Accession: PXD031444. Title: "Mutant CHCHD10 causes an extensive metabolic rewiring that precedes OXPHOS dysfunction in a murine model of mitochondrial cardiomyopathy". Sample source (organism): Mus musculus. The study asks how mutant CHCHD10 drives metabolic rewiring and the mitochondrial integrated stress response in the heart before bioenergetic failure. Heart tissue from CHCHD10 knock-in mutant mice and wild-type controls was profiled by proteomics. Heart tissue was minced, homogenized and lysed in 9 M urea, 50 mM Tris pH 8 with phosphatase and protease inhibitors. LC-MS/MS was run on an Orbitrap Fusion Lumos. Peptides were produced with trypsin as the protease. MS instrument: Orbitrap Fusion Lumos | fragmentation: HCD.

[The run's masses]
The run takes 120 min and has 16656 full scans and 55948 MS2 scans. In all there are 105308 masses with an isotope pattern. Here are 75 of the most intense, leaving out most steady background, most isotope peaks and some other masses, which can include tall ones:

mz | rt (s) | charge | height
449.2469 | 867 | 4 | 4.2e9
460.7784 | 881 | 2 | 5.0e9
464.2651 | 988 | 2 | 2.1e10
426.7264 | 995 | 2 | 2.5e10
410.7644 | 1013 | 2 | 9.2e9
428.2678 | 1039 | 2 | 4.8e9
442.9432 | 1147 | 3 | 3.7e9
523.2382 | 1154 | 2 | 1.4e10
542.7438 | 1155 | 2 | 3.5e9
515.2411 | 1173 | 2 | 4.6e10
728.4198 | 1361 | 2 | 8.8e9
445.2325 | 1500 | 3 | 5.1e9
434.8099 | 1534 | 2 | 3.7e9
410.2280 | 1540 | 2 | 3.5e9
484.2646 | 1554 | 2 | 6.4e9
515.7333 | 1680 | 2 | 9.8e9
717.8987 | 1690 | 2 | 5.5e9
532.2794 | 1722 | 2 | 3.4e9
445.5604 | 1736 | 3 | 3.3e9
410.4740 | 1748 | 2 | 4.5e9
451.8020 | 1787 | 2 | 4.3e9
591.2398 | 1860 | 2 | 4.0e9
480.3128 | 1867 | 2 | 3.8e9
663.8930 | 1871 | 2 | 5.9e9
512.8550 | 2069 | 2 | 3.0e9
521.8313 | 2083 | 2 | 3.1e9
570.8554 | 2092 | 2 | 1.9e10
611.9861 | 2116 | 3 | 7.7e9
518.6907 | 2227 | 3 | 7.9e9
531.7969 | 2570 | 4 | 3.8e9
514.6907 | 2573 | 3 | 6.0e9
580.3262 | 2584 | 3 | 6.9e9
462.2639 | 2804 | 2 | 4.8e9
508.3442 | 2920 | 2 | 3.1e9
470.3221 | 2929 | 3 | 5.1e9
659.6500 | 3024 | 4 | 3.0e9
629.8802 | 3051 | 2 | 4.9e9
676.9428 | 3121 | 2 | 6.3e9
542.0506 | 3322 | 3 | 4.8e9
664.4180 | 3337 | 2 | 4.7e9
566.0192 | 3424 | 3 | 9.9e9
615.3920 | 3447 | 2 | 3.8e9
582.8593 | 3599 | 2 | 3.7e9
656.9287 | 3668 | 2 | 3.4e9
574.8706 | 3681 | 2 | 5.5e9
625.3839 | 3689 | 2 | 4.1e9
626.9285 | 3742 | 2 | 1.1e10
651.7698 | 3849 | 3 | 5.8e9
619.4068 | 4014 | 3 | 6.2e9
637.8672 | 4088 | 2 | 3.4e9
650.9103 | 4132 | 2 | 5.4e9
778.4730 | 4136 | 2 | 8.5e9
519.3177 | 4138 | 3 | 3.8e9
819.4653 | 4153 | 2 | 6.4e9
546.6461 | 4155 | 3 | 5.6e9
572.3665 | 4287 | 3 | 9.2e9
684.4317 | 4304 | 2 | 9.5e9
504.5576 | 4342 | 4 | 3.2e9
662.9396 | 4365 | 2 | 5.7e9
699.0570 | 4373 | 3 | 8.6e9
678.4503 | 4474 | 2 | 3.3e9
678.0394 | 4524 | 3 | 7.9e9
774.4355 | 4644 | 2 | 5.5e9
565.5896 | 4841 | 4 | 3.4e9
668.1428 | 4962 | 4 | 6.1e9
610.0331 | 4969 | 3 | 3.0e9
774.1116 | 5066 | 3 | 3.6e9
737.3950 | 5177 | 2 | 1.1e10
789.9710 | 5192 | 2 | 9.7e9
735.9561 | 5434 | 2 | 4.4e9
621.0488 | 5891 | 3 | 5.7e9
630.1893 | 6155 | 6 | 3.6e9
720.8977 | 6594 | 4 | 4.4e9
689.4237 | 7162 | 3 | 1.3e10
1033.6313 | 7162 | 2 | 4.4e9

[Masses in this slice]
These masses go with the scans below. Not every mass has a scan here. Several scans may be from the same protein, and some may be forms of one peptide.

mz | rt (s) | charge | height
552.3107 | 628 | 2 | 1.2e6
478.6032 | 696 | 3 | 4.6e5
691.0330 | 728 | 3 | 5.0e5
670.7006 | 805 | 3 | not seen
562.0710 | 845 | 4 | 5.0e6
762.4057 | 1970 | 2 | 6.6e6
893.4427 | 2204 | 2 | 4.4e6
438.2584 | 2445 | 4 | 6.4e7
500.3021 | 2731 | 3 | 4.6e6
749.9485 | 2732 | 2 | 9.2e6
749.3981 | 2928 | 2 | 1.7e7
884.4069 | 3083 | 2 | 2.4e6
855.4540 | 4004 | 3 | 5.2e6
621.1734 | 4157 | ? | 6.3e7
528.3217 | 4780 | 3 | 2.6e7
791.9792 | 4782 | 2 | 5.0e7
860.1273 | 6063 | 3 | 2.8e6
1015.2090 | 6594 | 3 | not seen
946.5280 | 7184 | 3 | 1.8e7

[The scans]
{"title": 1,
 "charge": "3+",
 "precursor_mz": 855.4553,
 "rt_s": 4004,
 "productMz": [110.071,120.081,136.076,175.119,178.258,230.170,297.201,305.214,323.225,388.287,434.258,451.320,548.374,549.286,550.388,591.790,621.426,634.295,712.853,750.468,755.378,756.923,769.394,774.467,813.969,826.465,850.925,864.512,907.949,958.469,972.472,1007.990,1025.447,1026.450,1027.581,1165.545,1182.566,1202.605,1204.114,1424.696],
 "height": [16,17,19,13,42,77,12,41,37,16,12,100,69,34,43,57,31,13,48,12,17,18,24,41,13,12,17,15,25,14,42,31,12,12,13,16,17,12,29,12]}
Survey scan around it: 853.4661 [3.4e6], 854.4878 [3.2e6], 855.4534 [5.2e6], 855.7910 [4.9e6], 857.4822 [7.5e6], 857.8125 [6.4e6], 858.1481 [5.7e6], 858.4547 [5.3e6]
Suggested sequence: [TMTpro]-EDTNRFDLELYNEAVK[TMTpro]
ID confidence: confident, 99%
Source protein: Replication protein A 14 kDa subunit (Rpa3, Q9CQ71)
Identified fragments: 451.320 = y1 | 550.388 = y2 | 621.426 = y3 | 750.468 = y4 | 864.512 = y5 | 1027.581 = y6 | 434.258 = b1 | 549.286 = b2 | 1182.566 = b7 | 591.790 = b7^2 | 1424.696 = b9 | 712.853 = b9^2 | 769.394 = b10^2 | 850.925 = b11^2 | 907.949 = b12^2 | 972.472 = b13^2 | 1007.990 = b14^2 | 1165.545 = b7-17 | 120.081 = imm. F | 136.076 = imm. Y | 305.214 = whole tag

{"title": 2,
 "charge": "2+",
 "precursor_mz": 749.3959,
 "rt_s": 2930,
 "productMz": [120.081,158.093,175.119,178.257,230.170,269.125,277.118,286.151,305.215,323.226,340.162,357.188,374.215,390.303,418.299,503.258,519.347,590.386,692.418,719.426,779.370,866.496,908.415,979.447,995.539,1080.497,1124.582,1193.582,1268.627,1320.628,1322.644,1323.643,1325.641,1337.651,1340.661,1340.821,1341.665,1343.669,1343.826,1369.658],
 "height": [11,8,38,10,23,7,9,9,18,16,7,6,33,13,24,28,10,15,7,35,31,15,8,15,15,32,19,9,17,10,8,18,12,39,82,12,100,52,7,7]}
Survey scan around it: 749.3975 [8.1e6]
Suggested sequence: [TMTpro]-LTAEFEEAQR
ID confidence: confident, 99%
Source protein: Ribosome-binding protein 1 (Rrbp1, Q99PL5)
Identified fragments: 175.119 = y1 | 374.215 = y3 | 503.258 = y4 | 779.370 = y6 | 908.415 = y7 | 979.447 = y8 | 1080.497 = y9 | 418.299 = b1 | 519.347 = b2 | 590.386 = b3 | 719.426 = b4 | 866.496 = b5 | 995.539 = b6 | 1124.582 = b7 | 158.093 = y1-17 | 286.151 = y2-17 | 357.188 = y3-17 | 390.303 = a1 | 277.118 = internal EF | 120.081 = imm. F | 305.215 = whole tag

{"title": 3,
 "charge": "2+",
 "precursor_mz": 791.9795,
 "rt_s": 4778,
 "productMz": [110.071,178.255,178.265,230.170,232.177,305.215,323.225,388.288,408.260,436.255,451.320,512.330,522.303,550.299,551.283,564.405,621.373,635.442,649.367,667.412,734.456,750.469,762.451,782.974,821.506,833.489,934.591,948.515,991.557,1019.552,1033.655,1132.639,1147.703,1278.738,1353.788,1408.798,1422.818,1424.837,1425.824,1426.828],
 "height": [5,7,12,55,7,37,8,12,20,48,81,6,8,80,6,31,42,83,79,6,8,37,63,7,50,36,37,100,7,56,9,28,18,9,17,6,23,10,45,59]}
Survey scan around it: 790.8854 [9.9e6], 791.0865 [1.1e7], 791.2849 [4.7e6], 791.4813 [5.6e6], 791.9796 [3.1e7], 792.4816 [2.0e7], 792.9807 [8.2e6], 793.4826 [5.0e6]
Suggested sequence: [TMTpro]-MNVLADALK[TMTpro]
ID confidence: confident, 99%
Source protein: Small ribosomal subunit protein uS8 (Rps15a, P62245)
Identified fragments: 451.320 = y1 | 564.405 = y2 | 635.442 = y3 | 750.469 = y4 | 821.506 = y5 | 934.591 = y6 | 1033.655 = y7 | 1147.703 = y8 | 436.255 = b1 | 550.299 = b2 | 649.367 = b3 | 762.451 = b4 | 833.489 = b5 | 948.515 = b6 | 1019.552 = b7 | 1132.639 = b8 | 408.260 = a1 | 522.303 = a2 | 621.373 = a3 | 734.456 = a4 | 991.557 = a7 | 782.974 = prec-18^2 | 305.215 = whole tag

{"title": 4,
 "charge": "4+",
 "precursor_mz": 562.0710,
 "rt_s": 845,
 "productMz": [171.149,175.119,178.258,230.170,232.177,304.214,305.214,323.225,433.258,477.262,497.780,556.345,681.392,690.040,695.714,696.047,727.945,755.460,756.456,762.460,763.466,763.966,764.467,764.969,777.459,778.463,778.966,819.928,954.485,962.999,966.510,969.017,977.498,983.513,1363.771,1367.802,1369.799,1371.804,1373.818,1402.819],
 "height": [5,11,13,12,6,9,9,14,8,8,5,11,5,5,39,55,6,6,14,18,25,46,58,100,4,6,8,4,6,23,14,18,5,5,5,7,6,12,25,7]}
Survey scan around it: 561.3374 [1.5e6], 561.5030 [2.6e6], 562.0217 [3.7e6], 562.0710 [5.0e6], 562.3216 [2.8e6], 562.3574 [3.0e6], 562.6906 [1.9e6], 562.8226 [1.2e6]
Suggested sequence: [TMTpro]-EQQK[TMTpro]EEEEK[TMTpro]R
ID confidence: probable, 90%
Source protein: Motile sperm domain-containing protein 1 (Mospd1, Q8VEL0)
Identified fragments: 175.119 = y1 | 304.214 = y2^2 | 433.258 = y4^2 | 497.780 = y5^2 | 819.928 = b8^2 | 305.214 = whole tag

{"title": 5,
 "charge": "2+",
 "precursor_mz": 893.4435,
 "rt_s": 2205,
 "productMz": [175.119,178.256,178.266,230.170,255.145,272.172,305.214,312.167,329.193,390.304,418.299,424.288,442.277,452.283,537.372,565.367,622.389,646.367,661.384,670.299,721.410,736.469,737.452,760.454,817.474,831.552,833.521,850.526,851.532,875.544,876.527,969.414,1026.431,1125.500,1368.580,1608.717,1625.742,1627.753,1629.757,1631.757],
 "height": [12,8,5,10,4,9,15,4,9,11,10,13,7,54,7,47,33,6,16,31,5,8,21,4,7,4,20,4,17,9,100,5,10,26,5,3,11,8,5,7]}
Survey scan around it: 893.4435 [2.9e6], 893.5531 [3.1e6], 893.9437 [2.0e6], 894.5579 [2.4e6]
Suggested sequence: [TMTpro]-IQDVGPSDC[Carbamidomethyl]ATYR
ID confidence: confident, 99%
Source protein: Isoform 3 of Titin (Ttn, A2ASS6-3) (or a close relative)
Identified fragments: 175.119 = y1 | 670.299 = y5 | 969.414 = y8 | 1026.431 = y9 | 1125.500 = y10 | 1368.580 = y12 | 418.299 = b1 | 661.384 = b3 | 760.454 = b4 | 817.474 = b5 | 390.304 = a1 | 305.214 = whole tag

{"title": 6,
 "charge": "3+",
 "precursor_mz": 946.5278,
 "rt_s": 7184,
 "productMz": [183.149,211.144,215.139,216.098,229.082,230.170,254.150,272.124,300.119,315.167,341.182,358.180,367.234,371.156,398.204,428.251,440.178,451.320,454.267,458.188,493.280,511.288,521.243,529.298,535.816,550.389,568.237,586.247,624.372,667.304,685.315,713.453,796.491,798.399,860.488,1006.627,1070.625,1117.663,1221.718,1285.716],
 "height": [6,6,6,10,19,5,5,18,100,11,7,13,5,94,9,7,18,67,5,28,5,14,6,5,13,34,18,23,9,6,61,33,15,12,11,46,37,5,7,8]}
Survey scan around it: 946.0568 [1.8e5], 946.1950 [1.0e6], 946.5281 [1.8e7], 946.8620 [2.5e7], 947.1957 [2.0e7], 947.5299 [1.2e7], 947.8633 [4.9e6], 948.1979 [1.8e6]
Suggested sequence: [Acetyl]-ADAASQVLLGSGLTILSQPLM[Oxidation]YVK[TMTpro]
ID confidence: confident, 99%
Source protein: Mitochondrial carrier homolog 2 (Mtch2, Q791V5)
Identified fragments: 451.320 = y1 | 550.389 = y2 | 713.453 = y3 | 860.488 = y4 | 1070.625 = y6 | 535.816 = y6^2 | 1285.716 = y8 | 229.082 = b2 | 300.119 = b3 | 371.156 = b4 | 458.188 = b5 | 586.247 = b6 | 685.315 = b7 | 798.399 = b8 | 796.491 = y4-64 | 1006.627 = y6-64 | 1221.718 = y8-64 | 1117.663 = y18-18^2 | 440.178 = b5-18 | 568.237 = b6-18 | 667.304 = b7-18 | 272.124 = a3 | 183.149 = internal PL-28 | 211.144 = internal PL | 215.139 = internal LT | 216.098 = internal SQ | 315.167 = internal SQV | 358.180 = internal PLM[Oxidation] | 428.251 = internal SQVL | 521.243 = internal PLM[Oxidation]Y

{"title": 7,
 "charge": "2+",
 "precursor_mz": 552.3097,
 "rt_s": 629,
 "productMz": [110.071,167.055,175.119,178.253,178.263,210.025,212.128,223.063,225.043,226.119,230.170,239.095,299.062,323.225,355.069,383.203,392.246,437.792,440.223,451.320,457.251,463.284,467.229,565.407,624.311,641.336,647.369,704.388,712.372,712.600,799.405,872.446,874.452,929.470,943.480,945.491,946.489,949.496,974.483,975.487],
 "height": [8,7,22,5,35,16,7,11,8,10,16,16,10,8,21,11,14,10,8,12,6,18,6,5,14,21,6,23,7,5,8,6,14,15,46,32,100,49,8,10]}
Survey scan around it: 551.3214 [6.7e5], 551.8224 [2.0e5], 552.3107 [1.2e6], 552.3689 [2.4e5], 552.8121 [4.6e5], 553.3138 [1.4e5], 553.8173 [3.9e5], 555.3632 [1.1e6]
Suggested sequence: [TMTpro]-SAPSGPQR
ID confidence: confident, 99%
Source protein: Biogenesis of lysosome-related organelles complex 1 subunit 4 (Bloc1s4, Q8VED2)
Identified fragments: 175.119 = y1 | 457.251 = y4 | 641.336 = y6 | 712.372 = y7 | 392.246 = b1 | 463.284 = b2 | 647.369 = b4 | 704.388 = b5 | 383.203 = y3-17 | 440.223 = y4-17 | 624.311 = y6-17

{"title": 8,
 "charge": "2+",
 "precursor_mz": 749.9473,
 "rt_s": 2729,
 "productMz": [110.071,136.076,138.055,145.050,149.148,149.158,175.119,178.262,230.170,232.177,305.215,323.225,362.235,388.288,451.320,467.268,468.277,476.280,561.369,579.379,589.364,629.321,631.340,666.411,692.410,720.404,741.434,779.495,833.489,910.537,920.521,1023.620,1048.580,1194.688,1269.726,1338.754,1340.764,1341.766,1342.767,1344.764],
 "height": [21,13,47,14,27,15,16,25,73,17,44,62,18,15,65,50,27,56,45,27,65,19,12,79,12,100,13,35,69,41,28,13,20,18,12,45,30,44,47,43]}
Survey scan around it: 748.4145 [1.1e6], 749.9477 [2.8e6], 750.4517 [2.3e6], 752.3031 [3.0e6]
Suggested sequence: [TMTpro]-GNIMLSQK[TMTpro]
ID confidence: confident, 99%
Source protein: Peroxisomal multifunctional enzyme type 2 (Hsd17b4, P51660)
Identified fragments: 451.320 = y1 | 579.379 = y2 | 666.411 = y3 | 779.495 = y4 | 910.537 = y5 | 1023.620 = y6 | 362.235 = b1 | 476.280 = b2 | 589.364 = b3 | 720.404 = b4 | 833.489 = b5 | 920.521 = b6 | 1048.580 = b7 | 561.369 = a3 | 692.410 = a4 | 741.434 = prec-17^2 | 305.215 = whole tag

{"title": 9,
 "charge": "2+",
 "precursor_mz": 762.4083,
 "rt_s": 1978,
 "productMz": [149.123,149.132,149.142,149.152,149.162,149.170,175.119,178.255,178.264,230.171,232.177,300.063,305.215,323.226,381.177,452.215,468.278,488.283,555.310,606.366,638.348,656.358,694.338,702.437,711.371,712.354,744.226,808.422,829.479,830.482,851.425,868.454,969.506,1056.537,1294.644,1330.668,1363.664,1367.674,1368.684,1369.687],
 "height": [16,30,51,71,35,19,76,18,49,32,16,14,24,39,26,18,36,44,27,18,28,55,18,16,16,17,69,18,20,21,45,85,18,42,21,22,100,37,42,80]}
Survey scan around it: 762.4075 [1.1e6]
Suggested sequence: [TMTpro]-YSTPPGEALER
ID confidence: confident, 99%
Source protein: Isoform 3 of Titin (Ttn, A2ASS6-3) (or a close relative)
Identified fragments: 175.119 = y1 | 488.283 = y4 | 868.454 = y8 | 969.506 = y9 | 1056.537 = y10 | 468.278 = b1 | 555.310 = b2 | 656.358 = b3 | 851.425 = y8-17 | 638.348 = b3-18 | 381.177 = internal PPGE | 452.215 = internal PPGEA | 305.215 = whole tag

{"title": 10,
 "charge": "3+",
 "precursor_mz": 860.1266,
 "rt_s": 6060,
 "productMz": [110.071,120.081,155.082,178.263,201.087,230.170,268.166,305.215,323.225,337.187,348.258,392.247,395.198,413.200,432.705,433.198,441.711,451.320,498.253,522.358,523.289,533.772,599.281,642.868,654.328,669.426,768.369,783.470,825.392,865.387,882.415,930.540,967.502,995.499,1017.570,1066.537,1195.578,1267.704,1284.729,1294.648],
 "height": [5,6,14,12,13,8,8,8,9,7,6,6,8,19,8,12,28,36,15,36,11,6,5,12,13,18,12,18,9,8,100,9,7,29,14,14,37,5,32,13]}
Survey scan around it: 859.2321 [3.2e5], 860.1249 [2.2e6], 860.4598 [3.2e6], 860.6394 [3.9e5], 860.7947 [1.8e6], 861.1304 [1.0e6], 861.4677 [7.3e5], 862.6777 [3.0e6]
Suggested sequence: [TMTpro]-SMMNGGLAEVPGLSFNFAK[TMTpro]
ID confidence: confident, 99%
Source protein: Peroxisomal multifunctional enzyme type 2 (Hsd17b4, P51660)
Identified fragments: 451.320 = y1 | 522.358 = y2 | 669.426 = y3 | 783.470 = y4 | 930.540 = y5 | 1017.570 = y6 | 1284.729 = y9 | 642.868 = y9^2 | 392.247 = b1 | 523.289 = b2 | 654.328 = b3 | 768.369 = b4 | 825.392 = b5 | 882.415 = b6 | 995.499 = b7 | 1066.537 = b8 | 1195.578 = b9 | 1294.648 = b10 | 1267.704 = y9-17 | 865.387 = b6-17 | 967.502 = a7 | 155.082 = internal PG | 201.087 = internal AE | 268.166 = internal PGL | 120.081 = imm. F | 305.215 = whole tag

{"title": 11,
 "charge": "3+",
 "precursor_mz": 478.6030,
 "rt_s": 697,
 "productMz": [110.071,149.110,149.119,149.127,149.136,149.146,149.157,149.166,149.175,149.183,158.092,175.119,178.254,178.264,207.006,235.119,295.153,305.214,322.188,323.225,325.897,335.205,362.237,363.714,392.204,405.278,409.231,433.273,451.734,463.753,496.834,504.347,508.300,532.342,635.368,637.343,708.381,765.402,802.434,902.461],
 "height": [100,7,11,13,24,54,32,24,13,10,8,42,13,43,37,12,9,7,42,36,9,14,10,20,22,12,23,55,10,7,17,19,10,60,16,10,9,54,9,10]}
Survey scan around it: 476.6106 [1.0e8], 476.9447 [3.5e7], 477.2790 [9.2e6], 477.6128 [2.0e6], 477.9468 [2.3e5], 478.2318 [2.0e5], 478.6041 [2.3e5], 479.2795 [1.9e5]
Suggested sequence: [TMTpro]-GAVHGAEVPHR
ID confidence: confident, 99%
Source protein: Isoform 3 of Titin (Ttn, A2ASS6-3)
Identified fragments: 175.119 = y1 | 409.231 = y3 | 508.300 = y4 | 637.343 = y5 | 708.381 = y6 | 765.402 = y7 | 902.461 = y8 | 451.734 = y8^2 | 362.237 = b1 | 433.273 = b2 | 532.342 = b3 | 335.205 = b4^2 | 363.714 = b5^2 | 463.753 = b7^2 | 158.092 = y1-17 | 295.153 = y2-17 | 392.204 = y3-17 | 405.278 = a2 | 504.347 = a3 | 235.119 = internal PH | 110.071 = imm. H | 305.214 = whole tag

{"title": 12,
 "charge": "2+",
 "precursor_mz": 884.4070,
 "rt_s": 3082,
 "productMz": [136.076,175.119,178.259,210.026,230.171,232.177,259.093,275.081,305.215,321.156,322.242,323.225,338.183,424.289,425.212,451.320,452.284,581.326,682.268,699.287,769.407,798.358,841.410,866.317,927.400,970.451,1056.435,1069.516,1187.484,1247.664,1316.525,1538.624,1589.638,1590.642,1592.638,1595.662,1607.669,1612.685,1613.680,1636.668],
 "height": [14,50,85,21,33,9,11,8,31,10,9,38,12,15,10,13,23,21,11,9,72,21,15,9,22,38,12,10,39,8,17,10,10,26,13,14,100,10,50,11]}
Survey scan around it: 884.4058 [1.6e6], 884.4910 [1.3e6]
Suggested sequence: [TMTpro]-FEMEEVNC[Carbamidomethyl]SYR
ID confidence: confident, 99%
Source protein: Isoform 3 of Titin (Ttn, A2ASS6-3)
Identified fragments: 175.119 = y1 | 338.183 = y2 | 425.212 = y3 | 699.287 = y5 | 798.358 = y6 | 927.400 = y7 | 1056.435 = y8 | 1187.484 = y9 | 1316.525 = y10 | 452.284 = b1 | 581.326 = b2 | 841.410 = b4 | 970.451 = b5 | 1069.516 = b6 | 321.156 = y2-17 | 682.268 = y5-17 | 424.289 = a1 | 136.076 = imm. Y | 305.215 = whole tag

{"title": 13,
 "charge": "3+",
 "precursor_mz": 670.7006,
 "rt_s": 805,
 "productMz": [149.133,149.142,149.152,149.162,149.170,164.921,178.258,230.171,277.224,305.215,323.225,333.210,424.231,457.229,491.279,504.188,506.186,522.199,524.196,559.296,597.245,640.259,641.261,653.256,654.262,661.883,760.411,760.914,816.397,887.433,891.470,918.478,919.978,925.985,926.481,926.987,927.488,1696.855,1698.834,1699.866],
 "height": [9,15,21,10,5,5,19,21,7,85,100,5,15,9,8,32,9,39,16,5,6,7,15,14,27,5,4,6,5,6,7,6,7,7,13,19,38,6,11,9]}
Suggested sequence: [TMTpro]-ADAEK[TMTpro]AQEQQQR
ID confidence: probable, 90%
Source protein: Ribosome-binding protein 1 (Rrbp1, Q99PL5)
Identified fragments: 559.296 = y4 | 816.397 = y6 | 887.433 = y7 | 760.411 = y10^2 | 491.279 = b2 | 661.883 = b7^2 | 305.215 = whole tag | 760.914 = y10^2+i

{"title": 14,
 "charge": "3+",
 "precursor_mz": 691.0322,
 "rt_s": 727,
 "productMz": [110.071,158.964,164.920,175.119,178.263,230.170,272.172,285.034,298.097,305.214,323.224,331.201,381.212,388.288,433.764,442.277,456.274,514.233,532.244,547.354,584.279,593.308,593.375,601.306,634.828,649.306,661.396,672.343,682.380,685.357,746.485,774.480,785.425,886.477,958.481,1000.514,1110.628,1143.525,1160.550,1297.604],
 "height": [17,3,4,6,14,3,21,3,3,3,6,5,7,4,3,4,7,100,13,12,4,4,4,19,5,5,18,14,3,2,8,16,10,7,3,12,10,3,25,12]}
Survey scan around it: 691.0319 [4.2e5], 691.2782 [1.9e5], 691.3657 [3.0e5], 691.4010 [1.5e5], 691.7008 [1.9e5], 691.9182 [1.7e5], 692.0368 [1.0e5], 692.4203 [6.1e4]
Suggested sequence: K[TMTpro]NNIHC[Carbamidomethyl]NTIAPNAGSR
ID confidence: possible, 60%
Other contenders: [TMTpro]-KNNIHC[Carbamidomethyl]NTIAPNAGSR [possible, 40%]
The site of the modification is ambiguous.
Source protein: Peroxisomal multifunctional enzyme type 2 (Hsd17b4, P51660)
Identified fragments for the first candidate: 175.119 = y1 | 601.306 = y6 | 672.343 = y7 | 785.425 = y8 | 886.477 = y9 | 1000.514 = y10 | 1160.550 = y11 | 1297.604 = y12 | 649.306 = y12^2 | 547.354 = b2 | 661.396 = b3 | 331.201 = b3^2 | 774.480 = b4 | 456.274 = b5^2 | 593.308 = b7^2 | 584.279 = y6-17 | 1143.525 = y11-17 | 634.828 = b8-18^2 | 746.485 = a4 | 685.357 = prec-17^3 | 298.097 = internal HC[Carbamidomethyl] | 110.071 = imm. H | 305.214 = whole tag

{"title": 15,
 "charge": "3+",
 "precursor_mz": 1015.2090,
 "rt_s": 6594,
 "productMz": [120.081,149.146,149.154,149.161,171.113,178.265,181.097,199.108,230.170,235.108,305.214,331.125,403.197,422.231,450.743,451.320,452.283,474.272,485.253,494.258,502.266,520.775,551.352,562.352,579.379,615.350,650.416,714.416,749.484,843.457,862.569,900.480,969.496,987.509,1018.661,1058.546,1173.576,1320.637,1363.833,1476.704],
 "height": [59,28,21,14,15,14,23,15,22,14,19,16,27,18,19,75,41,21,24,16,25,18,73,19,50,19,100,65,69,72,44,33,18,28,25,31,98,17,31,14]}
Suggested sequence: [TMTpro]-FVYEGSADFSC[Carbamidomethyl]LPTFGVIVAQK[TMTpro]
ID confidence: confident, 99%
Source protein: Peroxisomal multifunctional enzyme type 2 (Hsd17b4, P51660)
Identified fragments: 451.320 = y1 | 579.379 = y2 | 650.416 = y3 | 749.484 = y4 | 862.569 = y5 | 1018.661 = y7 | 1363.833 = y10 | 452.283 = b1 | 551.352 = b2 | 714.416 = b3 | 843.457 = b4 | 900.480 = b5 | 987.509 = b6 | 1058.546 = b7 | 1173.576 = b8 | 1320.637 = b9 | 562.352 = y2-17 | 969.496 = b6-18 | 171.113 = internal VA | 181.097 = internal PT-18 | 199.108 = internal PT | 235.108 = internal FS | 331.125 = internal GSAD | 403.197 = internal PTFG | 502.266 = internal PTFGV | 615.350 = internal PTFGVI | 120.081 = imm. F | 305.214 = whole tag

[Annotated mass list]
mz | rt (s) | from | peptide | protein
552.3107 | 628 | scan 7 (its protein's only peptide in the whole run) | [TMTpro]-SAPSGPQR | Bloc1s4 (rests on one peptide)
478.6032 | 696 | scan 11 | [TMTpro]-GAVHGAEVPHR | Ttn
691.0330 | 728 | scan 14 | K[TMTpro]NNIHC[Carbamidomethyl]NTIAPNAGSR (site uncertain) | Hsd17b4
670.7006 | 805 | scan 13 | [TMTpro]-ADAEK[TMTpro]AQEQQQR | Rrbp1
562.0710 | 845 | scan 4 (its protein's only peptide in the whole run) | [TMTpro]-EQQK[TMTpro]EEEEK[TMTpro]R | Mospd1 (rests on one peptide)
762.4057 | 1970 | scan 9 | [TMTpro]-YSTPPGEALER | Ttn (or a close relative)
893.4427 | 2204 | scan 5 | [TMTpro]-IQDVGPSDC[Carbamidomethyl]ATYR | Ttn (or a close relative)
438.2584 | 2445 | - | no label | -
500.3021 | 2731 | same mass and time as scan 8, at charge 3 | [TMTpro]-GNIMLSQK[TMTpro] | Hsd17b4
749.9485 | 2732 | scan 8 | [TMTpro]-GNIMLSQK[TMTpro] | Hsd17b4
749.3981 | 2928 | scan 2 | [TMTpro]-LTAEFEEAQR | Rrbp1
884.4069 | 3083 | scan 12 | [TMTpro]-FEMEEVNC[Carbamidomethyl]SYR | Ttn
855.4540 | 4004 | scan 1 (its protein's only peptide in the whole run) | [TMTpro]-EDTNRFDLELYNEAVK[TMTpro] | Rpa3 (rests on one peptide)
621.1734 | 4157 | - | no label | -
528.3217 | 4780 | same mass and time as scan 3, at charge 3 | [TMTpro]-MNVLADALK[TMTpro] | Rps15a
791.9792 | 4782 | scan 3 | [TMTpro]-MNVLADALK[TMTpro] | Rps15a
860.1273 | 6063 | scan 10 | [TMTpro]-SMMNGGLAEVPGLSFNFAK[TMTpro] | Hsd17b4
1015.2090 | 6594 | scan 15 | [TMTpro]-FVYEGSADFSC[Carbamidomethyl]LPTFGVIVAQK[TMTpro] | Hsd17b4
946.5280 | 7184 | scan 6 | [Acetyl]-ADAASQVLLGSGLTILSQPLM[Oxidation]YVK[TMTpro] | Mtch2

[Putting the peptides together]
- Scans 2 and 13: 2 peptides of Ribosome-binding protein 1 (Rrbp1, Q99PL5). These scans cover residues 1106-1117 and 1506-1515 of its 1605 residues.
- Scans 5, 9, 11 and 12: 4 peptides of Isoform 3 of Titin (Ttn, A2ASS6-3). These scans cover residues 4161-4171, 4707-4717, 4944-4954 and 5344-5356 of its 5508 residues. 2 of the peptides could also come from a close relative.
- Scans 8, 10, 14 and 15: 4 peptides of Peroxisomal multifunctional enzyme type 2 (Hsd17b4, P51660). These scans cover residues 184-199, 362-402 and 717-724 of its 735 residues.